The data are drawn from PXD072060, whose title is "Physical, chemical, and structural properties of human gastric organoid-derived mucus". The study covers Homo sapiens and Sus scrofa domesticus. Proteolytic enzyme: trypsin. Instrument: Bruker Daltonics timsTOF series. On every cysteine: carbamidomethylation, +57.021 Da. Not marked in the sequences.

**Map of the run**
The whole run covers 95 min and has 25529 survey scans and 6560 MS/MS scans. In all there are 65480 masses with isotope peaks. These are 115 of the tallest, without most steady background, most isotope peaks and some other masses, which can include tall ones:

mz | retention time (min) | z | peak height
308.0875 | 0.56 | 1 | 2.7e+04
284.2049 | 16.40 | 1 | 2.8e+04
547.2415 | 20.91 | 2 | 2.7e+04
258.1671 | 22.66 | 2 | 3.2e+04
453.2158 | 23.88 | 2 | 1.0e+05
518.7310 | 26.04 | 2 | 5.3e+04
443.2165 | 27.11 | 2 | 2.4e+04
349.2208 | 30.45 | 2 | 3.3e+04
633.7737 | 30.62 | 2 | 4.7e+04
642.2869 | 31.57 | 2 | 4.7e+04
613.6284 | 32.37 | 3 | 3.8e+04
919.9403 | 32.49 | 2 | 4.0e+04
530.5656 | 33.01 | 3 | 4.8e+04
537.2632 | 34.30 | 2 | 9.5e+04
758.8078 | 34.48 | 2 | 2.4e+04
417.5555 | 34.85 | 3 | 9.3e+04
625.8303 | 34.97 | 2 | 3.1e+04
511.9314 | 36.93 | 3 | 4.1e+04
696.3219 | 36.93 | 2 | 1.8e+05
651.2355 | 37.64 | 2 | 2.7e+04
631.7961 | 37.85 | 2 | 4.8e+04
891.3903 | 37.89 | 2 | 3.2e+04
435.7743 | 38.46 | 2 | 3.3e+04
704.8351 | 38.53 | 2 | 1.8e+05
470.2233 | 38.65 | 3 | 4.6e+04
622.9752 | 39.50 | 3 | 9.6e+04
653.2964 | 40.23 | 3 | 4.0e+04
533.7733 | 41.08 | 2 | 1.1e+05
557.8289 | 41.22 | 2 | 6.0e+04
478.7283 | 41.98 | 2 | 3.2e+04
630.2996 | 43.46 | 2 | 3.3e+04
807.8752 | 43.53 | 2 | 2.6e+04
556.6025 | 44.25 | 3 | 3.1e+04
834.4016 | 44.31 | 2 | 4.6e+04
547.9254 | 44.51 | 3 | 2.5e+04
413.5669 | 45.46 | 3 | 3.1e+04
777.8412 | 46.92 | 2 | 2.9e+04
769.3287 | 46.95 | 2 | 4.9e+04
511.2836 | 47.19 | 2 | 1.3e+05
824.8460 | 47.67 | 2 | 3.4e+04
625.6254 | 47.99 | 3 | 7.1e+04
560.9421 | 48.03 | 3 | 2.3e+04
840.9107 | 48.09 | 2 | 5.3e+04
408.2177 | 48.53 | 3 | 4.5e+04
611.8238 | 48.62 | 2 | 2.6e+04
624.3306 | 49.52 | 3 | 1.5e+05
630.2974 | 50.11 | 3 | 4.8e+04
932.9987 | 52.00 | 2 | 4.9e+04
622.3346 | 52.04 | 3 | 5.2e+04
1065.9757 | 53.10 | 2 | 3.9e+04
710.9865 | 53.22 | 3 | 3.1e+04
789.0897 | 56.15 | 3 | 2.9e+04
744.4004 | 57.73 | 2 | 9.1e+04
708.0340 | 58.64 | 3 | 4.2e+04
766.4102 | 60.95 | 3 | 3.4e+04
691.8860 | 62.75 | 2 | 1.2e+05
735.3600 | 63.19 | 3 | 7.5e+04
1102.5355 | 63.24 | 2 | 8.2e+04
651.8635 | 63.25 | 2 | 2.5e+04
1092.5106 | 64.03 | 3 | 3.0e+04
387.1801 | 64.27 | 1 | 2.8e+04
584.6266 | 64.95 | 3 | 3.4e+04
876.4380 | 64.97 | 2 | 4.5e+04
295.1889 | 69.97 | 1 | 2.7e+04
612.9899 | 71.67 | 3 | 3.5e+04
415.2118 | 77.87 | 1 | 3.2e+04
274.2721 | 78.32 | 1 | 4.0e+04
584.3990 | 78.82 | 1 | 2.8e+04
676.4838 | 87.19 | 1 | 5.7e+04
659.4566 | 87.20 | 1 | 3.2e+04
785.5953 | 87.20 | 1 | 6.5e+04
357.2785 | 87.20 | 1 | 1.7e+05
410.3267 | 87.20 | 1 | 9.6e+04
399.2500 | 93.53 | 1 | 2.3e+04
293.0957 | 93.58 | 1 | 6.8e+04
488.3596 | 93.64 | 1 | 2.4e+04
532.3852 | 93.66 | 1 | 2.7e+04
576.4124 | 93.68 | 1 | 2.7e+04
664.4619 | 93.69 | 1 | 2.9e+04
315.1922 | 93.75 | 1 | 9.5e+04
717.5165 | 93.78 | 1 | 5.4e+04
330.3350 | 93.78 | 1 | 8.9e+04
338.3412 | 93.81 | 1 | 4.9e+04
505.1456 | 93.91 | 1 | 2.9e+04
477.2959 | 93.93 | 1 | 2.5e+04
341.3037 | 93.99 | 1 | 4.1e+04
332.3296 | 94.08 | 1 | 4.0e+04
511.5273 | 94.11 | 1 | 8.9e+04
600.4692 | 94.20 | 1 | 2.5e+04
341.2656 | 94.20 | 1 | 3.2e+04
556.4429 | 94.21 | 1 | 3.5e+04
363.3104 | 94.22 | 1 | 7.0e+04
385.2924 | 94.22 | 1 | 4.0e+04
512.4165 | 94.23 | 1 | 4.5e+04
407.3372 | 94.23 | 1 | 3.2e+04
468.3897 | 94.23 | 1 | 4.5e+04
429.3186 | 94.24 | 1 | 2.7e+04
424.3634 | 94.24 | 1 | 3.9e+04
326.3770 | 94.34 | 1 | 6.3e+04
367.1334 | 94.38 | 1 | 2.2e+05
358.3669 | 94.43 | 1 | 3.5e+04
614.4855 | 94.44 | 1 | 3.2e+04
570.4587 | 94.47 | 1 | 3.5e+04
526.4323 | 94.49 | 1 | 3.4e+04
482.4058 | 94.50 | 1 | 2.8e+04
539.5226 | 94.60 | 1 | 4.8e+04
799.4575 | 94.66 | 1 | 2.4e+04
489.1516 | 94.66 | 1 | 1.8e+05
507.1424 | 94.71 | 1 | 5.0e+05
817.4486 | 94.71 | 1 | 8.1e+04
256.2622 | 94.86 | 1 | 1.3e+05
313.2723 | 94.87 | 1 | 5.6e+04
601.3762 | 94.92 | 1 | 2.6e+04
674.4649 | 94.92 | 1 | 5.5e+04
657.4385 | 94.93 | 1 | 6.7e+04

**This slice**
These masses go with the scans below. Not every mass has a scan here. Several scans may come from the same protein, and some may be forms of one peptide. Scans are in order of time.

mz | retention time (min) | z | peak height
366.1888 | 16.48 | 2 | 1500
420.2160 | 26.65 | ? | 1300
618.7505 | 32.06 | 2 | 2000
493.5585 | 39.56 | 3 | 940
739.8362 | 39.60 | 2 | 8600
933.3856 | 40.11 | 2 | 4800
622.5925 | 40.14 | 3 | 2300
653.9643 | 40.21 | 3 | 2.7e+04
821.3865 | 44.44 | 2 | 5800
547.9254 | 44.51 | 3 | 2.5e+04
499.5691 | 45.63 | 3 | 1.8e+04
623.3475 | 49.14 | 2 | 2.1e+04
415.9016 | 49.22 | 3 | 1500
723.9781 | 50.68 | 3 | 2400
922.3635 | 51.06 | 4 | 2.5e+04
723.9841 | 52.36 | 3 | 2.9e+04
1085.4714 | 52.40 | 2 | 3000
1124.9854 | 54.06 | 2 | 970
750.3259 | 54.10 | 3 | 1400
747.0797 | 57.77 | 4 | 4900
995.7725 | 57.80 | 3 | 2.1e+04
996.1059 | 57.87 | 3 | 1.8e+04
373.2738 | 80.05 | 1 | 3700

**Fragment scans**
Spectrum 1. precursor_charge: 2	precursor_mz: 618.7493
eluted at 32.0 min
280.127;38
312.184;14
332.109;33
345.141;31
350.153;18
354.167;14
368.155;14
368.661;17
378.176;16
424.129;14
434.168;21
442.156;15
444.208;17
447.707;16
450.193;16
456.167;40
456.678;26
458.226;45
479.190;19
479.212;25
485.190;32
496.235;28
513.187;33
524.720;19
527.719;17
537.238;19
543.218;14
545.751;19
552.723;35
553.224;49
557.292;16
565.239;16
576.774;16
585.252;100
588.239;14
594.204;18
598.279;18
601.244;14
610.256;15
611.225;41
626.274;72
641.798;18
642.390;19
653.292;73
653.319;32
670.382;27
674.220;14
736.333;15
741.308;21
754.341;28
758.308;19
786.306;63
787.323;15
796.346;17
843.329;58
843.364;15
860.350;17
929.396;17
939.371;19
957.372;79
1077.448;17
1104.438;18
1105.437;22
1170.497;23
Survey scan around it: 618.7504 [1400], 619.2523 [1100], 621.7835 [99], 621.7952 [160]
Suggested sequence: GHTCGLCGNFN - 99%
Assignments: 957.372 is b9, 626.274 is b6, 786.306 is b7, 843.329 is b8, 611.225 is y5, 456.167 is b4, 280.127 is y2, 552.723 is b10++, 513.187 is b5, 1105.437 is b10 M+1, 434.168 is y4-NH3, 479.190 is b9++, 939.371 is b9-H2O, 758.308 is a7, 1104.438 is b10, 594.204 is y5-NH3, 598.279 is a6

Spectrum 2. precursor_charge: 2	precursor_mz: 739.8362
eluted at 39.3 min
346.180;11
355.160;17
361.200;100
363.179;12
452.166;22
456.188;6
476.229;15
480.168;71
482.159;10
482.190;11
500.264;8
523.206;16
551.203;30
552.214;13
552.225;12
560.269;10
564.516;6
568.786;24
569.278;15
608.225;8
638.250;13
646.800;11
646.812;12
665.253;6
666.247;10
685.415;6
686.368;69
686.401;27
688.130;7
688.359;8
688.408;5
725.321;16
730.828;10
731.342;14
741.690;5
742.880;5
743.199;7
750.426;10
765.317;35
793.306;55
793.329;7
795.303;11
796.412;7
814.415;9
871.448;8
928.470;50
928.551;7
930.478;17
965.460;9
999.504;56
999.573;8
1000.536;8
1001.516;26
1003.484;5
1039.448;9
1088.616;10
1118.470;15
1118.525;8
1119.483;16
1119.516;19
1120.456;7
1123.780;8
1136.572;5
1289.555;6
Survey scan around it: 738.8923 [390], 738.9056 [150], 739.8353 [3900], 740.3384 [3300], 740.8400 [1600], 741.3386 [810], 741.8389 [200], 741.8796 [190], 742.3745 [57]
Suggested sequence: (-17.03)-QCAHAGGQPLDWR - 99%
Assignments: 361.200 is y2, 480.168 is b4, 686.368 is y5, 999.504 is y9, 793.306 is b8, 928.470 is y8, 765.317 is a8, 551.203 is b5, 568.786 is y10++, 1119.516 is y10-NH3, 1119.483 is b11 M+1, 523.206 is a5, 476.229 is y3, 1118.470 is b11, 560.269 is y10-NH3++, 730.828 is precursor-H2O++, 814.415 is y6, 608.225 is b6, 500.264 is y9++, 871.448 is y7, 796.412 is y6-H2O, 665.253 is b7, 1136.572 is y10

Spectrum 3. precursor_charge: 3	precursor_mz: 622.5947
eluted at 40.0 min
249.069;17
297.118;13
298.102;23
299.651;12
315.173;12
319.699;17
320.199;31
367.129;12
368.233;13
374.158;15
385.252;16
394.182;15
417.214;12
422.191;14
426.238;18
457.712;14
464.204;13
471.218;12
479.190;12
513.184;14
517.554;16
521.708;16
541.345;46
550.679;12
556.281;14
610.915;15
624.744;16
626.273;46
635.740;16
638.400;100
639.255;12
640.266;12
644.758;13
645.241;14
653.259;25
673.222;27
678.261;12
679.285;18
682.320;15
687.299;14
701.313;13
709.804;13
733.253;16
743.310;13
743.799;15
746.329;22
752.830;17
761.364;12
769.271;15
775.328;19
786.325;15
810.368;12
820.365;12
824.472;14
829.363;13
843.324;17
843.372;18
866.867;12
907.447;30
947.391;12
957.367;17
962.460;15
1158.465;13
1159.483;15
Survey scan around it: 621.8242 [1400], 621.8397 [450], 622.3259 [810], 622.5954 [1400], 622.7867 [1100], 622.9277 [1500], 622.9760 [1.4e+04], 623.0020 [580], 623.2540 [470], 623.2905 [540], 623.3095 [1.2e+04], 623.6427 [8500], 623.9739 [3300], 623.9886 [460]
Against scan 1, the neutral mass is about 629.28 Da heavier. Shared peaks include that scan's b5, b6, b8, b9 and b9++.
Suggested sequence: GHTCGLCGNFNSIQADD - 99%
Assignments: 626.273 is b6, 653.259 is b12++, 249.069 is y2, 957.367 is b9, 843.324 is b8, 513.184 is b5, 709.804 is b13++, 644.758 is b12-NH3++, 866.867 is b16++, 479.190 is b9++

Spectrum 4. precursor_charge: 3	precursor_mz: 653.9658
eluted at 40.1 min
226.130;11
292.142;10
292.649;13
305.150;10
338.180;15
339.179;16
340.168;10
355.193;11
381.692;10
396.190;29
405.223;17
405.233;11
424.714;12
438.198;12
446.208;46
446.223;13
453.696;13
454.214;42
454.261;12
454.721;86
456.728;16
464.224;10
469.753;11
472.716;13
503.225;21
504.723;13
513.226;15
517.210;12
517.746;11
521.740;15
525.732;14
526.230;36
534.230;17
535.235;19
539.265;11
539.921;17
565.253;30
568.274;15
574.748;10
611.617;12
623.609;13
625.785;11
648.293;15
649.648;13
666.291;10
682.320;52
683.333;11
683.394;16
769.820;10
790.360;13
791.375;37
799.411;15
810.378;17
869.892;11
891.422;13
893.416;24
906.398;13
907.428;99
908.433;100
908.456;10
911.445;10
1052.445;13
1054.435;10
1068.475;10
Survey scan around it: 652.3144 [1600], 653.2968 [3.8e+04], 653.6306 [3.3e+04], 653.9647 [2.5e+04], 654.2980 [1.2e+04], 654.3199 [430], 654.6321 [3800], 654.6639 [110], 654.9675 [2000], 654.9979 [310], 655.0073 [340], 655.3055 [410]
Suggested sequence: GPHLCPQTCPQNTEYR picked at isotope +2 - 99%
Assignments: 908.433 is y7 M+1, 907.428 is y7, 682.320 is y5, 446.208 is b8++, 454.214 is y7++, 526.230 is b9++, 565.253 is b5, 810.378 is y6, 405.223 is b4, 534.230 is y8++, 338.180 is y2, 568.274 is y4, 891.422 is b8, 790.360 is b7, 574.748 is b10++, 292.142 is b3

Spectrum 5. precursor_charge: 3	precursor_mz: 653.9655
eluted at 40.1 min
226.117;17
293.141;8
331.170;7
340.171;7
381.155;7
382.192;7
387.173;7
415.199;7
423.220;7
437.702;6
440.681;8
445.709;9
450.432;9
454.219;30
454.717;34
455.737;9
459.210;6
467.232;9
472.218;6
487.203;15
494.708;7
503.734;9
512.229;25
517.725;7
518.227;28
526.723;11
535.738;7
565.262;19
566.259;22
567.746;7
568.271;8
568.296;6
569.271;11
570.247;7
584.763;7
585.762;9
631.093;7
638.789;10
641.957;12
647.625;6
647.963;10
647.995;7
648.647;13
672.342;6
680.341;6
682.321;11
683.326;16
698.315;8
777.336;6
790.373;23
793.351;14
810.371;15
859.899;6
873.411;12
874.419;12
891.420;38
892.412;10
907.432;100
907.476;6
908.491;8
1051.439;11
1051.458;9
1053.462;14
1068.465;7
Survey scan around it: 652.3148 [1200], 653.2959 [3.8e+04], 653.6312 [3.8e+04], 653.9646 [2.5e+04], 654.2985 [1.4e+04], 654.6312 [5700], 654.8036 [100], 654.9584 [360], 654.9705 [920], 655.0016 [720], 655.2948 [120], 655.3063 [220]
Suggested sequence: GPHLCPQTCPQNTEYR picked at isotope +2 - 99%
Assignments: 907.432 is y7, 891.420 is b8, 454.717 is y7++ M+1, 454.219 is y7++, 518.227 is b9-NH3++ M+1, 790.373 is b7, 565.262 is b5, 683.326 is y5 M+1, 487.203 is internal CPQT, 810.371 is y6, 793.351 is y6-NH3, 874.419 is b8-H2O M+1, 873.411 is b8-H2O, 682.321 is y5, 1051.439 is b9, 569.271 is y4 M+1, 647.963 is precursor-NH3+++ M+1, 638.789 is b11++, 445.709 is y7-NH3++, 467.232 is y3, 568.271 is y4, 584.763 is y9++, 517.725 is b9-NH3++, 387.173 is b7-NH3++, 437.702 is b8-NH3++, 647.625 is precursor-NH3+++, 777.336 is y12++

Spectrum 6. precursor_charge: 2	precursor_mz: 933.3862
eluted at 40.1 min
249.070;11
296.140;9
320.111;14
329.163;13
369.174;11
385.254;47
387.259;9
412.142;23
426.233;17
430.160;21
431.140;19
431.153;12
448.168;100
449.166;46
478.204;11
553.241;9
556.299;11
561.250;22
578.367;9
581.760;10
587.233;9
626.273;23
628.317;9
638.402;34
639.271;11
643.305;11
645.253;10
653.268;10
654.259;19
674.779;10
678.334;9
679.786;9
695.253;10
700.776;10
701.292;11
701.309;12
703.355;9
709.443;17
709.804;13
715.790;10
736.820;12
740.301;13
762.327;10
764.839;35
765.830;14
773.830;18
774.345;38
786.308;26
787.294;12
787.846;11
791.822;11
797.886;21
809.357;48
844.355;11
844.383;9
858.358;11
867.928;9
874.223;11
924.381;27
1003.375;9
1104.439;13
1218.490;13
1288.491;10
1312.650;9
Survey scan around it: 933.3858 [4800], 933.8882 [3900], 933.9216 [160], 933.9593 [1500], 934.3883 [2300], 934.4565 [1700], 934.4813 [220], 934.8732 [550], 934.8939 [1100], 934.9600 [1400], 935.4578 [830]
Same neutral mass as scan 3, in a different charge state and at about the same time. Shared peaks include that scan's b6, b12++, b13++ and y2.
Suggested sequence: GHTCGLCGNFNSIQADD - 99%
Assignments: 448.168 is y4, 809.357 is b15++, 764.839 is b14-H2O++, 924.381 is precursor-H2O++, 786.308 is b7, 626.273 is b6, 561.250 is y5, 430.160 is y4-H2O, 431.140 is y4-NH3, 773.830 is b14++, 320.111 is y3, 1218.490 is b11, 709.804 is b13++, 1104.439 is b10, 858.358 is b16-NH3++, 249.070 is y2, 701.292 is b13-NH3++, 762.327 is y7, 653.268 is b12++, 1288.491 is b12-NH3, 296.140 is b3

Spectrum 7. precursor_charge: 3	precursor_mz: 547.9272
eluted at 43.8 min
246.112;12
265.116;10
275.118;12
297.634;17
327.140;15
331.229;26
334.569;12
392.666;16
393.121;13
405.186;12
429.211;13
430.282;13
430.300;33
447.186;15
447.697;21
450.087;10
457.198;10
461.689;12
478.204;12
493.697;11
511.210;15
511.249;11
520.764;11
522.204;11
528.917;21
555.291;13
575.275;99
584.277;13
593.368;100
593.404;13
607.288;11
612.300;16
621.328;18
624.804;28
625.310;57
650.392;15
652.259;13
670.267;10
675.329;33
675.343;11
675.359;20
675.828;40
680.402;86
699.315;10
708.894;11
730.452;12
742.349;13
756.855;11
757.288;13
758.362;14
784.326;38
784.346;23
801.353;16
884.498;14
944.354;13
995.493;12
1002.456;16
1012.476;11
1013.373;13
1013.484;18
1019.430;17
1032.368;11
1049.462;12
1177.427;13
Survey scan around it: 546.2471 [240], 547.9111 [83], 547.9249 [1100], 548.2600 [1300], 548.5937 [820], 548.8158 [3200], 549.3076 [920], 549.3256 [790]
Suggested sequence: EYTVHGDCSYVLAK - 99%
Assignments: 593.368 is y5, 575.275 is y10++, 680.402 is y6, 675.828 is y12++ M+1, 784.326 is b7-H2O, 430.300 is y4, 675.329 is y12++, 624.804 is y11++, 331.229 is y3, 392.666 is b7-H2O++, 944.354 is b8-H2O, 756.855 is y13++, 1012.476 is y9, 265.116 is a2

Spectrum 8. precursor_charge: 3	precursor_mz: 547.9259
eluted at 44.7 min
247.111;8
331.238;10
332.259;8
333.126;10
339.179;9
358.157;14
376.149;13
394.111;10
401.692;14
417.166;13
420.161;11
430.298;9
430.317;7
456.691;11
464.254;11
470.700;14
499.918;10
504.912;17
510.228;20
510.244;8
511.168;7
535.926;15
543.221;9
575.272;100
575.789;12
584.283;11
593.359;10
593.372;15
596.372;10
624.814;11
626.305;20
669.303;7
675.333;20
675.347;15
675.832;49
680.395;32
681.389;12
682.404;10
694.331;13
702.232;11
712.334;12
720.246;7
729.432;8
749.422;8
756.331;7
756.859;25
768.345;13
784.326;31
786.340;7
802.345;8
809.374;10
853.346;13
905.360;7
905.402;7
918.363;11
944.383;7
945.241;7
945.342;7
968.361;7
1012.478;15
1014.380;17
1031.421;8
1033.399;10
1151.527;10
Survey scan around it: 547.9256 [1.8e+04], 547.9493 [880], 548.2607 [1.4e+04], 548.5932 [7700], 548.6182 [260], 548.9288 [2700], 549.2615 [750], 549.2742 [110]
Same precursor as scan 7. Shared peaks include scan 7's y4, y5, y6, y9, y10++, y11++, y12++ and y13++.
Suggested sequence: EYTVHGDCSYVLAK - 99%
Assignments: 575.272 is y10++, 680.395 is y6, 784.326 is b7-H2O, 756.859 is y13++, 675.333 is y12++, 504.912 is y13+++, 593.372 is y5, 1012.478 is y9, 376.149 is b3-H2O, 624.814 is y11++, 331.238 is y3, 430.298 is y4, 802.345 is b7, 669.303 is b6-H2O

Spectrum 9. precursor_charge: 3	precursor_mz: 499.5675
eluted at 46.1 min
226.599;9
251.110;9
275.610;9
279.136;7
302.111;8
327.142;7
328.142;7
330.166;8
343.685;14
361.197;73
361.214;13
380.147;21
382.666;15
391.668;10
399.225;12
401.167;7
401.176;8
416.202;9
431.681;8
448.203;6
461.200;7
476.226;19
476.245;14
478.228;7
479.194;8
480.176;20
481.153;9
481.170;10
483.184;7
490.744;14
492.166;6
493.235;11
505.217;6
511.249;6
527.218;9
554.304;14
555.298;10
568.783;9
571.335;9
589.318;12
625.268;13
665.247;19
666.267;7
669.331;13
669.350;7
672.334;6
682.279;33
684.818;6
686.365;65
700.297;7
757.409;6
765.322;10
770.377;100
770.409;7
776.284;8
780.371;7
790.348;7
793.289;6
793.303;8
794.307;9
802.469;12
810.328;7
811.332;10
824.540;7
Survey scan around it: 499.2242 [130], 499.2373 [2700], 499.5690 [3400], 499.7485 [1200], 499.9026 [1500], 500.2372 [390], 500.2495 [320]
Suggested sequence: QCAHAGGQPLDWR picked at isotope +1 - 98%
Assignments: 361.197 is y2, 686.365 is y5, 682.279 is b7, 476.226 is y3, 665.247 is b7-NH3, 343.685 is y5++, 669.331 is y5-NH3, 589.318 is y4, 493.235 is precursor-H2O+++, 811.332 is b8 M+1, 275.610 is b5-H2O++, 568.783 is y10++, 794.307 is b8-NH3 M+1, 793.303 is b8-NH3, 810.328 is b8

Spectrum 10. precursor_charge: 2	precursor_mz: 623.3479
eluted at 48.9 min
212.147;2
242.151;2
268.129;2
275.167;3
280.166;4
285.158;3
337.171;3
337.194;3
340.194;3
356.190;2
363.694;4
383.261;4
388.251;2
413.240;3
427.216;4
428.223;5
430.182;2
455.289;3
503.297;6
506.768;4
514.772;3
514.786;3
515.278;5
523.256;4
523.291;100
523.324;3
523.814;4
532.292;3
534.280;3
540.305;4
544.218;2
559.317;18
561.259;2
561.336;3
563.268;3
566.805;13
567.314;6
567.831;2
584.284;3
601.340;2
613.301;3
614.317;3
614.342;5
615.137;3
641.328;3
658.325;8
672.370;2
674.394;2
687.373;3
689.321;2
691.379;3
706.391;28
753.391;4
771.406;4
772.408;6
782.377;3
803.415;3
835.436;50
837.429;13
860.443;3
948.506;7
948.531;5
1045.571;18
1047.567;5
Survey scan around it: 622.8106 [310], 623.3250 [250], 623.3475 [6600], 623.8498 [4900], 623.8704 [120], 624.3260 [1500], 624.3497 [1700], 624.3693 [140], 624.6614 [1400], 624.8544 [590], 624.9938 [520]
Suggested sequence: LSPIEFGNLQK - 99%
Assignments: 523.291 is y9++, 835.436 is y7, 706.391 is y6, 559.317 is y5, 1045.571 is y9, 566.805 is y10++, 658.325 is internal PIEFGN, 948.506 is y8, 614.342 is precursor-H2O++, 540.305 is b5, 280.166 is y5++, 687.373 is b6, 275.167 is y2, 514.772 is y9-NH3++, 285.158 is internal GNL, 242.151 is internal LQ, 388.251 is y3

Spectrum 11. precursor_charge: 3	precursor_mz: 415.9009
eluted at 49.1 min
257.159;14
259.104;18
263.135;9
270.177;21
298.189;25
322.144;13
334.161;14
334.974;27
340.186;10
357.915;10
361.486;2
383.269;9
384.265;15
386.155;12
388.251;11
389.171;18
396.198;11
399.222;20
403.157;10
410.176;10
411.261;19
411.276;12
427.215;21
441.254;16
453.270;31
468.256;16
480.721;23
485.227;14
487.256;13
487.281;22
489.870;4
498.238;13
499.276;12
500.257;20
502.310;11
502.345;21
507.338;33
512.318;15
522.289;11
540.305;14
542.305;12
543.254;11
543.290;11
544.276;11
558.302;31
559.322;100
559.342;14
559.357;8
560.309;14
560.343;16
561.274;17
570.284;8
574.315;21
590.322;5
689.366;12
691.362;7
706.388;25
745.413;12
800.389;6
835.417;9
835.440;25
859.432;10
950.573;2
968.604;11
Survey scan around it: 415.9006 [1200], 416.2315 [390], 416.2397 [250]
Same neutral mass as scan 10, in a different charge state and at about the same time. Shared peaks include that scan's b5, y3, y5, y6 and y7.
Suggested sequence: LSPIEFGNLQK - 90%
Assignments: 559.322 is y5, 706.388 is y6, 835.440 is y7, 270.177 is a3, 411.261 is b4, 257.159 is y2-H2O, 540.305 is b5, 487.256 is internal PIEF, 689.366 is y6-NH3, 544.276 is internal PIEFG, 388.251 is y3, 522.289 is b5-H2O, 340.186 is internal PIE, 383.269 is a4

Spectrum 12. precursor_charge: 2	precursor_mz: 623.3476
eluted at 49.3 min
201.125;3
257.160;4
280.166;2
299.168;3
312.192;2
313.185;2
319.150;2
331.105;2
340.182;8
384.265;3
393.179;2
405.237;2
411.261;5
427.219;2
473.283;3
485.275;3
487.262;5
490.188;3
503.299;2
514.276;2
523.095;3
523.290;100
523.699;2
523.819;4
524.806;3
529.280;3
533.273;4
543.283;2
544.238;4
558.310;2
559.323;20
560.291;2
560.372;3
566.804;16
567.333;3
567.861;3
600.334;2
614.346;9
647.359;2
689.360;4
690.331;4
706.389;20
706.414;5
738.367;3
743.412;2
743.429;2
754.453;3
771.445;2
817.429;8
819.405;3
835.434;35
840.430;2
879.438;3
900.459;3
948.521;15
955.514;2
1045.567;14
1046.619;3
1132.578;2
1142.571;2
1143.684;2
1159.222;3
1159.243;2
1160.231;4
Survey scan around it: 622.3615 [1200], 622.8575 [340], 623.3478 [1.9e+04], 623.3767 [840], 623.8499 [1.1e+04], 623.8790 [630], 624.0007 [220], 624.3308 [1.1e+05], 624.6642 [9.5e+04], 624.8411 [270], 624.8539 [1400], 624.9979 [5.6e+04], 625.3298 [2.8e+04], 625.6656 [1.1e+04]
The same neutral mass as scan 11, in a different charge state and at about the same time. Shared peaks include that scan's b4, y5, y6 and y7.
Suggested sequence: LSPIEFGNLQK - 99%
Assignments: 523.290 is y9++, 835.434 is y7, 706.389 is y6, 559.323 is y5, 566.804 is y10++, 948.521 is y8, 1045.567 is y9, 614.346 is precursor-H2O++, 817.429 is y7-H2O, 411.261 is b4, 689.360 is y6-NH3, 257.160 is y2-H2O, 485.275 is y4-NH3, 201.125 is b2, 280.166 is y5++, 427.219 is internal SPIE, 514.276 is y9-H2O++, 840.430 is b8-H2O

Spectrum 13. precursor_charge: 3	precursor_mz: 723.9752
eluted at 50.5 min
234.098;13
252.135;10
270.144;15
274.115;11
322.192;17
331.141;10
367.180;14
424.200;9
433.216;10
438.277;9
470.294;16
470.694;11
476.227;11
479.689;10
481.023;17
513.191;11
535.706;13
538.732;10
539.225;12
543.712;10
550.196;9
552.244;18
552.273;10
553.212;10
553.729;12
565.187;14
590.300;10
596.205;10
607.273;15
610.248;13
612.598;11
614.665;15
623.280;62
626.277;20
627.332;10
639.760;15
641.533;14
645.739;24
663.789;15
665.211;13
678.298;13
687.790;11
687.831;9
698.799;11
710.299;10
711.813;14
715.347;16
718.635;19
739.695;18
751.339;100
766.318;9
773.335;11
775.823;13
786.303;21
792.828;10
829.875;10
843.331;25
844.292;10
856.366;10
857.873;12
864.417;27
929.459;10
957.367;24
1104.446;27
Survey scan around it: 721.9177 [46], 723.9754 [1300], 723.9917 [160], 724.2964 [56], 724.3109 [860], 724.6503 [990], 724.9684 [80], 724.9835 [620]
Compared with scan 3, the neutral mass is about 304.14 Da heavier. The peaks in common include scan 3's b5, b6, b8 and b9.
Suggested sequence: GHTCGLCGNFN(+0.98)SIQADDFR - 75%; alternatively GHTCGLCGN(+0.98)FNSIQADDFR - 10%; alternatively GHTCGLCGNFNSIQADDFR picked at isotope +1 - 5%
Assignments for the first candidate: 751.339 is y6, 623.280 is y5, 864.417 is y7, 1104.446 is b10, 843.331 is b8, 957.367 is b9, 786.303 is b7, 626.277 is b6, 552.244 is y4, 322.192 is y2, 607.273 is y10++, 857.873 is y15++, 513.191 is b5, 476.227 is y8++, 543.712 is b10-H2O++, 710.299 is b13++, 424.200 is y7-NH3++

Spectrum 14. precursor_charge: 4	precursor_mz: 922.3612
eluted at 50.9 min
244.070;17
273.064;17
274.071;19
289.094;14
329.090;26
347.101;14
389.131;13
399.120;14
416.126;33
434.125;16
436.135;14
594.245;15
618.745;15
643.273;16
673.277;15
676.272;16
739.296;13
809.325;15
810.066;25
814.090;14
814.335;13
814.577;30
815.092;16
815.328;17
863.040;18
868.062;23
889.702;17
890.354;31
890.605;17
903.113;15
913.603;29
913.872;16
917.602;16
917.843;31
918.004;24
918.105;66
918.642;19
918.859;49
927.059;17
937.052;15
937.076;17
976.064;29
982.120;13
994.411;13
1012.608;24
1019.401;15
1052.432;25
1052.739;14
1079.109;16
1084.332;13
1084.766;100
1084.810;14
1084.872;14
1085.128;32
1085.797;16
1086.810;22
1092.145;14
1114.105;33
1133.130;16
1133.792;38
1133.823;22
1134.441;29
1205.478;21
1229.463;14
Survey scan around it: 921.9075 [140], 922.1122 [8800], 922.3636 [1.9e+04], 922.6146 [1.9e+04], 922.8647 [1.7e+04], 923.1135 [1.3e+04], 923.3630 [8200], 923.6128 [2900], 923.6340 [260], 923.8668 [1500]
Suggested sequence: no peptide assigned

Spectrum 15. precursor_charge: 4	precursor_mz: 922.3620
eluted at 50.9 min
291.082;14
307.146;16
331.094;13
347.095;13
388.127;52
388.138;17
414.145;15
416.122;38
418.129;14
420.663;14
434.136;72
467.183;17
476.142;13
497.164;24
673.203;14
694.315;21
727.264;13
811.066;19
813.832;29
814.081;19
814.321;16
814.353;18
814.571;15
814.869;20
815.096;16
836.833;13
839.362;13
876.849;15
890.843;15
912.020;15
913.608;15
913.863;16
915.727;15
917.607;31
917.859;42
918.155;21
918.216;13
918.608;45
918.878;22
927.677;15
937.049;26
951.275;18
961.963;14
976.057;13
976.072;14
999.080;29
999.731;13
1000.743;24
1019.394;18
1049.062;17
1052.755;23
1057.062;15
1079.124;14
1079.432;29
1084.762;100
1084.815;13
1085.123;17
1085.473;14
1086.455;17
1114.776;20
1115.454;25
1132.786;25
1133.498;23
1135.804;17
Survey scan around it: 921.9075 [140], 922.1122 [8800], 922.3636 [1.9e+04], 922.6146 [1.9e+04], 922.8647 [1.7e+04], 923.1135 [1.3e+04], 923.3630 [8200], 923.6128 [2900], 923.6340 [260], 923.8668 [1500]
Suggested sequence: none found

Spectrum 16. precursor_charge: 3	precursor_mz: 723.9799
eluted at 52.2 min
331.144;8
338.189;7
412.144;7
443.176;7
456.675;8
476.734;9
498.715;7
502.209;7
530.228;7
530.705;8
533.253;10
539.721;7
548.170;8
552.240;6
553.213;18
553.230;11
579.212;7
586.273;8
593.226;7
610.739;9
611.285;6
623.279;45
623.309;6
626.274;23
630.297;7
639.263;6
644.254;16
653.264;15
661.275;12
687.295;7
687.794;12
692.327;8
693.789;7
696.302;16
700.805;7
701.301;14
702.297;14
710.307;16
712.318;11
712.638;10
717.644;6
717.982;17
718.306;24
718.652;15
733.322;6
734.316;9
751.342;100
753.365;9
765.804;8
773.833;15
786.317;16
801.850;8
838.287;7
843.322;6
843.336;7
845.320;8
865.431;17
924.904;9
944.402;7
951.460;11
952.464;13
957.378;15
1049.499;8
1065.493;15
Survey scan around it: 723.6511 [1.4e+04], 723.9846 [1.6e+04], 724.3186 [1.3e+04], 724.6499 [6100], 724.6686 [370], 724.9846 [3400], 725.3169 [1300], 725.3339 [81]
Suggested sequence: GHTCGLCGNFNSIQADDFR picked at isotope +1 - 98%
Assignments: 751.342 is y6, 623.279 is y5, 626.274 is b6, 717.982 is precursor-NH3+++, 786.317 is b7, 644.254 is b12-H2O++, 773.833 is b14++, 957.378 is b9, 653.264 is b12++, 1065.493 is y9, 701.301 is b13-NH3++, 952.464 is y8 M+1, 951.460 is y8, 533.253 is y9++, 734.316 is y6-NH3, 331.144 is internal CGL, 692.327 is y12++, 700.805 is b13-H2O++, 717.644 is precursor-H2O+++, 552.240 is y4, 733.322 is y6-H2O, 843.322 is b8

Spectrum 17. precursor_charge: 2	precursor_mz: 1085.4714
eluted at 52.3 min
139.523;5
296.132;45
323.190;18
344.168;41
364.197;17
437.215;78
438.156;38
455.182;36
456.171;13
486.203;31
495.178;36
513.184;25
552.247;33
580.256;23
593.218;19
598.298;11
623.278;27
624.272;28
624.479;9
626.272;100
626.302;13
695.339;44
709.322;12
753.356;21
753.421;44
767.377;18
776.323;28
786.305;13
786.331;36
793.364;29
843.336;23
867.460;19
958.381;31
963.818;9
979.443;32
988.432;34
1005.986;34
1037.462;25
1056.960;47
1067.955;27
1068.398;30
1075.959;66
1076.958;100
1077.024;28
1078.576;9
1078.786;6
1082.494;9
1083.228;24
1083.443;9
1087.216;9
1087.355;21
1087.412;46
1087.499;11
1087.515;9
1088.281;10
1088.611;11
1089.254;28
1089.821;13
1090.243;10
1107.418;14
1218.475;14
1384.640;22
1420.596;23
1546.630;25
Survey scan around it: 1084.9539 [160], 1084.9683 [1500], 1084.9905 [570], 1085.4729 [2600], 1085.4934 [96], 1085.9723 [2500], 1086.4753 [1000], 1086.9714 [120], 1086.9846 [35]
Suggested sequence: GHTCGLCGNFNSIQADDFR picked at isotope +1 - 95%
Assignments: 626.272 is b6, 437.215 is y3, 1075.959 is precursor-H2O++, 1087.412 is b10-NH3, 296.132 is b3, 438.156 is b4-H2O, 495.178 is b5-H2O, 552.247 is y4, 623.278 is y5, 1546.630 is b14, 513.184 is b5, 843.336 is b8, 1218.475 is b11, 456.171 is b4, 786.305 is b7

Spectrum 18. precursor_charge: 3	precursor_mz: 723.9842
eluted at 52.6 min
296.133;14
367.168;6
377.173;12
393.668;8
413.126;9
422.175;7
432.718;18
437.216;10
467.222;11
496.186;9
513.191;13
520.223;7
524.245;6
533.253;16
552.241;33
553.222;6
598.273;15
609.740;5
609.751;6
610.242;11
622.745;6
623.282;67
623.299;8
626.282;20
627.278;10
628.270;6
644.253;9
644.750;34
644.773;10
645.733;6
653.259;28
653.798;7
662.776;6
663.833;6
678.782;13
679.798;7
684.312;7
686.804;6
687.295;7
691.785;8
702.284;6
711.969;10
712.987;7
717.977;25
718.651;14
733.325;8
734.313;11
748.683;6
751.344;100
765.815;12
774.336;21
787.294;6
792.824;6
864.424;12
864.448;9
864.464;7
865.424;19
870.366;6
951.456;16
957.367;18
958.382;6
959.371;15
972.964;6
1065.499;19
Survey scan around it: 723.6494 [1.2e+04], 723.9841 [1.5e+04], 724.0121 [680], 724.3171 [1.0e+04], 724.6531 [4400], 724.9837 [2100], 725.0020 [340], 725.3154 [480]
Suggested sequence: GHTCGLCGNFNSIQADDFR picked at isotope +1 - 99%
Assignments: 751.344 is y6, 623.282 is y5, 644.750 is b12-NH3++, 552.241 is y4, 653.259 is b12++, 717.977 is precursor-NH3+++, 626.282 is b6, 865.424 is y7 M+1, 1065.499 is y9, 957.367 is b9, 432.718 is y7++, 951.456 is y8, 533.253 is y9++, 598.273 is y10-NH3++, 296.133 is b3, 513.191 is b5, 864.424 is y7, 734.313 is y6-NH3, 467.222 is y8-H2O++, 610.242 is b11++ M+1, 437.216 is y3, 644.253 is b12-H2O++, 733.325 is y6-H2O, 367.168 is y6-H2O++, 524.245 is y9-H2O++, 609.740 is b11++

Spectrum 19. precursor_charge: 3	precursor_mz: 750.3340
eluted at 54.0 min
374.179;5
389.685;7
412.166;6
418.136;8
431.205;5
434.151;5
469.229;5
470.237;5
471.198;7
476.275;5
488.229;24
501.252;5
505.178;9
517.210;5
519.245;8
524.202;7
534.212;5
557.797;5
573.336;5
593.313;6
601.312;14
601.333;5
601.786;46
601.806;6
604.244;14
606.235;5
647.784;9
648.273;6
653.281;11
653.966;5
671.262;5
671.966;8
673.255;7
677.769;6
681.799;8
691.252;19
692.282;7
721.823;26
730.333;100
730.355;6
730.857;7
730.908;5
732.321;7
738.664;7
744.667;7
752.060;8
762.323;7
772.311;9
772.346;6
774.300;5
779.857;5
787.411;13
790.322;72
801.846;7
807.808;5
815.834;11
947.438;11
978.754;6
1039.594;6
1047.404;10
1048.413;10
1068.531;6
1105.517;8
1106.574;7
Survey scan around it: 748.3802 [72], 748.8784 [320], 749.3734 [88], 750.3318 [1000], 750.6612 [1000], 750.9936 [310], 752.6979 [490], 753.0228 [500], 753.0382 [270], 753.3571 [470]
Suggested sequence: WSCQEVPCPGTCSVLGGAHF - 99%
Assignments: 730.333 is y14++, 790.322 is b6, 601.786 is y12++, 488.229 is y5, 691.252 is b5, 601.312 is y6, 787.411 is y8, 947.438 is y9, 1048.413 is b8 M+1, 1047.404 is b8, 772.311 is b6-H2O, 1105.517 is y11, 681.799 is y13++, 762.323 is a6, 412.166 is internal PCPG, 431.205 is y4, 779.857 is y15++, 374.179 is y3, 434.151 is b3, 517.210 is internal CQEV

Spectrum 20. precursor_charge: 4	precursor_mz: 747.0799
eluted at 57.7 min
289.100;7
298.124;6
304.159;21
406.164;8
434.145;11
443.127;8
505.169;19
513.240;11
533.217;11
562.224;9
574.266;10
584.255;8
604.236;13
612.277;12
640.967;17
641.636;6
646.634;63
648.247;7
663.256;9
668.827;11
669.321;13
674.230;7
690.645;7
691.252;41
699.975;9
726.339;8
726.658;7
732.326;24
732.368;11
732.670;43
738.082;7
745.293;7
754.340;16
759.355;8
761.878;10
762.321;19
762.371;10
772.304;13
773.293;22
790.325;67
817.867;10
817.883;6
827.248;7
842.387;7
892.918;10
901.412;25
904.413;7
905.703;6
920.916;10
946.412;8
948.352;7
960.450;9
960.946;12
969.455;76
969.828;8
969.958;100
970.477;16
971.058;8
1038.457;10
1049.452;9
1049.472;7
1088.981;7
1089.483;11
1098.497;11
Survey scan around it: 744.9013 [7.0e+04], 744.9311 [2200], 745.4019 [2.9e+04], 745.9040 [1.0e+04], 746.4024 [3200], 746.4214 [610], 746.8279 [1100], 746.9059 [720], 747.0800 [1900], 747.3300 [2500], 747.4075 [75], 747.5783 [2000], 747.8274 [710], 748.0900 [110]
Suggested sequence: WSCQEVPCPGTCSVLGGAHFSTFDER picked at isotope +1 - 99%
Assignments: 969.958 is y18++ M+1, 969.455 is y18++, 790.325 is b6, 646.634 is y18+++, 691.252 is b5, 901.412 is y7, 732.326 is y20+++, 773.293 is b6-NH3, 304.159 is y2, 505.169 is internal SCQE, 762.321 is a6, 754.340 is y6, 772.304 is b6-H2O, 612.277 is y11++, 960.946 is y18-NH3++, 668.827 is y12++, 434.145 is b3, 1089.483 is y20-NH3++, 920.916 is y17++, 761.878 is y14++, 1038.457 is y8, 663.256 is a5, 960.450 is y18-H2O++, 1049.452 is y19++, 699.975 is y19+++, 1088.981 is y20-H2O++, 289.100 is internal CQ, 674.230 is b5-NH3

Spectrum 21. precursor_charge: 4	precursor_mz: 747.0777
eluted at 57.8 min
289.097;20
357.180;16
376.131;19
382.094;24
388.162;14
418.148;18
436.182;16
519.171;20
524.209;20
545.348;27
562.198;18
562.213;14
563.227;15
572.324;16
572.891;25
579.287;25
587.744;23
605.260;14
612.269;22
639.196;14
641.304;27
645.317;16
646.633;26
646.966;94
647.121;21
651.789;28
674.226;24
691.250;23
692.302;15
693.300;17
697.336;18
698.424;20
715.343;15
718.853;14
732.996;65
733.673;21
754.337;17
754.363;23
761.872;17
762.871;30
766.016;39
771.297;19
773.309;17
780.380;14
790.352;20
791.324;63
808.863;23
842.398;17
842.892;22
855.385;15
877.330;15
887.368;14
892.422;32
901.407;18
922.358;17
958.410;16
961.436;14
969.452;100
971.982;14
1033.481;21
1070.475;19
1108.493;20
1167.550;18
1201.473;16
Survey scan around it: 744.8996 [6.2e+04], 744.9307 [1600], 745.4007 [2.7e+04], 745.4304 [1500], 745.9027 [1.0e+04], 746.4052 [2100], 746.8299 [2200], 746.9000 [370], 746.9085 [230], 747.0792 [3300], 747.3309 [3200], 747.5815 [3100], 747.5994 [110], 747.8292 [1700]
Suggested sequence: WSCQEVPCPGTCSVLGGAHFSTFDER picked at isotope +1 - 85%
Assignments: 969.452 is y18++, 646.966 is y18+++ M+1, 892.422 is y16++, 646.633 is y18+++, 674.226 is b5-NH3, 691.250 is b5, 612.269 is y11++, 376.131 is internal SCQ, 901.407 is y7, 754.337 is y6, 761.872 is y14++, 1201.473 is b10, 357.180 is internal QEV, 562.213 is b4, 887.368 is b7

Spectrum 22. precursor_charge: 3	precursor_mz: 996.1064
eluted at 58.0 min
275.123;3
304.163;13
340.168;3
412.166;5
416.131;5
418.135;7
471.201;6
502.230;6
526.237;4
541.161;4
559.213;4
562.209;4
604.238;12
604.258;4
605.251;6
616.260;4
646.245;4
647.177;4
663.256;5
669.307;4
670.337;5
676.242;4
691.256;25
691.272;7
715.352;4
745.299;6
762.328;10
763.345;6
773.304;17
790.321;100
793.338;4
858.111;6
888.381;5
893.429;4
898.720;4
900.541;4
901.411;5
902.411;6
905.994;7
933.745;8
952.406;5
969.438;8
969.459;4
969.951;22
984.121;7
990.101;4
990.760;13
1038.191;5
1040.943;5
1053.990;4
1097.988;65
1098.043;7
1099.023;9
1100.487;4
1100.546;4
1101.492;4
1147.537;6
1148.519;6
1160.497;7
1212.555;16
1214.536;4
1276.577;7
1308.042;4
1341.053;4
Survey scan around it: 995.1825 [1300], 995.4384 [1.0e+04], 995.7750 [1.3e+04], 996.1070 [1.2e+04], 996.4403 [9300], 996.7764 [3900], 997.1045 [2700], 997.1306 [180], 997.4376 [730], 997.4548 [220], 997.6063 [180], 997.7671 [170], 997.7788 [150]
Suggested sequence: WSCQEVPCPGTCSVLGGAHFSTFDER picked at isotope +2 - 60%
Assignments: 790.321 is b6, 1097.988 is y20++, 691.256 is b5, 773.304 is b6-NH3, 304.163 is y2, 762.328 is a6, 969.438 is y18++, 1148.519 is y10-H2O, 902.411 is y7 M+1, 1147.537 is y21++, 412.166 is internal PCPG, 416.131 is b3-H2O, 901.411 is y7, 663.256 is a5, 1040.943 is y19-NH3++, 1341.053 is b24++, 562.209 is b4, 275.123 is y4-NH3++

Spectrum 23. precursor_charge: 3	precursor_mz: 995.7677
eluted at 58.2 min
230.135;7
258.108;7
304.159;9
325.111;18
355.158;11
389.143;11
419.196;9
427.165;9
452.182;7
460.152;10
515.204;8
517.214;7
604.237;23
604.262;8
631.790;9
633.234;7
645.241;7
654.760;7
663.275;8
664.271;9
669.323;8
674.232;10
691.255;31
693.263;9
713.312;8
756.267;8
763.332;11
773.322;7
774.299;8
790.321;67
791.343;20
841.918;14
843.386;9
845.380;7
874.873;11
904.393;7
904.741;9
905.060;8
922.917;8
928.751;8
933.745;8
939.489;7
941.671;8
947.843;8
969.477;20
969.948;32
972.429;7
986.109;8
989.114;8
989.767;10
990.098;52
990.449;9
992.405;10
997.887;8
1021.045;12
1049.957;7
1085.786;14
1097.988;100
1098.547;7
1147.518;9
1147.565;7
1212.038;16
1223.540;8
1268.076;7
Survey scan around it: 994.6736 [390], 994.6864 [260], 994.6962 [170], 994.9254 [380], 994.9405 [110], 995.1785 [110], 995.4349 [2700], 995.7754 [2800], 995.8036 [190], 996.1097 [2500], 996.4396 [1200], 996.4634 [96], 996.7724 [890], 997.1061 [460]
Suggested sequence: WSCQEVPCPGTCSVLGGAHFSTFDER picked at isotope +1 - 60%
Assignments: 1097.988 is y20++, 790.321 is b6, 990.098 is precursor-NH3+++ M+1, 691.255 is b5, 1212.038 is y22++, 674.232 is b5-NH3, 989.767 is precursor-NH3+++, 304.159 is y2, 1147.518 is y21++, 419.196 is y3, 1223.540 is y11, 904.393 is y24+++

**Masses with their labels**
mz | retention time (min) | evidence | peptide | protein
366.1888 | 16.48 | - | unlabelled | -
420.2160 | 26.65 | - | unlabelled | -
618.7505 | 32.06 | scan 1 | GHTCGLCGNFN | Mucin-5AC (A0A4X1UH20)
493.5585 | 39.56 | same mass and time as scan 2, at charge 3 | (-17.03)-QCAHAGGQPLDWR | Mucin-5AC (A0A4X1UH20)
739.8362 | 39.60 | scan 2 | (-17.03)-QCAHAGGQPLDWR | Mucin-5AC (A0A4X1UH20)
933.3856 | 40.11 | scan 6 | GHTCGLCGNFNSIQADD | Mucin-5AC (A0A4X1UH20)
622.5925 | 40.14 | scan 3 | GHTCGLCGNFNSIQADD | Mucin-5AC (A0A4X1UH20)
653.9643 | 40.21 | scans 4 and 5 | GPHLCPQTCPQNTEYR picked at isotope +2 | Mucin-5AC (A0A4X1UH20)
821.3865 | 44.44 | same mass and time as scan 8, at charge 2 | EYTVHGDCSYVLAK | Mucin-5AC (A0A4X1UH20)
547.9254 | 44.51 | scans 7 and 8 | EYTVHGDCSYVLAK | Mucin-5AC (A0A4X1UH20)
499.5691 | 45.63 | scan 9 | QCAHAGGQPLDWR picked at isotope +1 | Mucin-5AC (A0A4X1UH20)
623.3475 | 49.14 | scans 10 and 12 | LSPIEFGNLQK | Mucin-5AC (A0A4X1UH20)
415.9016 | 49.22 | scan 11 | LSPIEFGNLQK | Mucin-5AC (A0A4X1UH20)
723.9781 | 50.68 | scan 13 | GHTCGLCGNFN(+0.98)SIQADDFR (modification uncertain) | Mucin-5AC (A0A4X1UH20)
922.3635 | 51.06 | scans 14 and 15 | unlabelled | -
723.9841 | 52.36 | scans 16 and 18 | GHTCGLCGNFNSIQADDFR picked at isotope +1 | Mucin-5AC (A0A4X1UH20)
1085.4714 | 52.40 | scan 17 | GHTCGLCGNFNSIQADDFR picked at isotope +1 | Mucin-5AC (A0A4X1UH20)
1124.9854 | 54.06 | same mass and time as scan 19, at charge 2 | WSCQEVPCPGTCSVLGGAHF | Mucin-5AC (A0A4X1UH20)
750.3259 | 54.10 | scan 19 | WSCQEVPCPGTCSVLGGAHF | Mucin-5AC (A0A4X1UH20)
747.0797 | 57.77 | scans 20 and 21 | WSCQEVPCPGTCSVLGGAHFSTFDER picked at isotope +1 | Mucin-5AC (A0A4X1UH20)
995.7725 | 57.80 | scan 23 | WSCQEVPCPGTCSVLGGAHFSTFDER picked at isotope +1 (uncertain) | Mucin-5AC (A0A4X1UH20), if the peptide is right
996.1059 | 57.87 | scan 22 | WSCQEVPCPGTCSVLGGAHFSTFDER picked at isotope +2 (uncertain) | Mucin-5AC (A0A4X1UH20), if the peptide is right
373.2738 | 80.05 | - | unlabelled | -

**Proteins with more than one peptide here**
- Scans 1, 2, 3, 4, 5, 6, 7, 8, 9, 10, 11, 12, 13, 16, 17, 18, 19, 20 and 21: 9 peptides of Mucin-5AC (A0A4X1UH20, Sus scrofa). These scans cover residues 212-222, 298-326, 404-443 and 546-564 of its 3404 residues. Scans 22 and 23 may belong here too.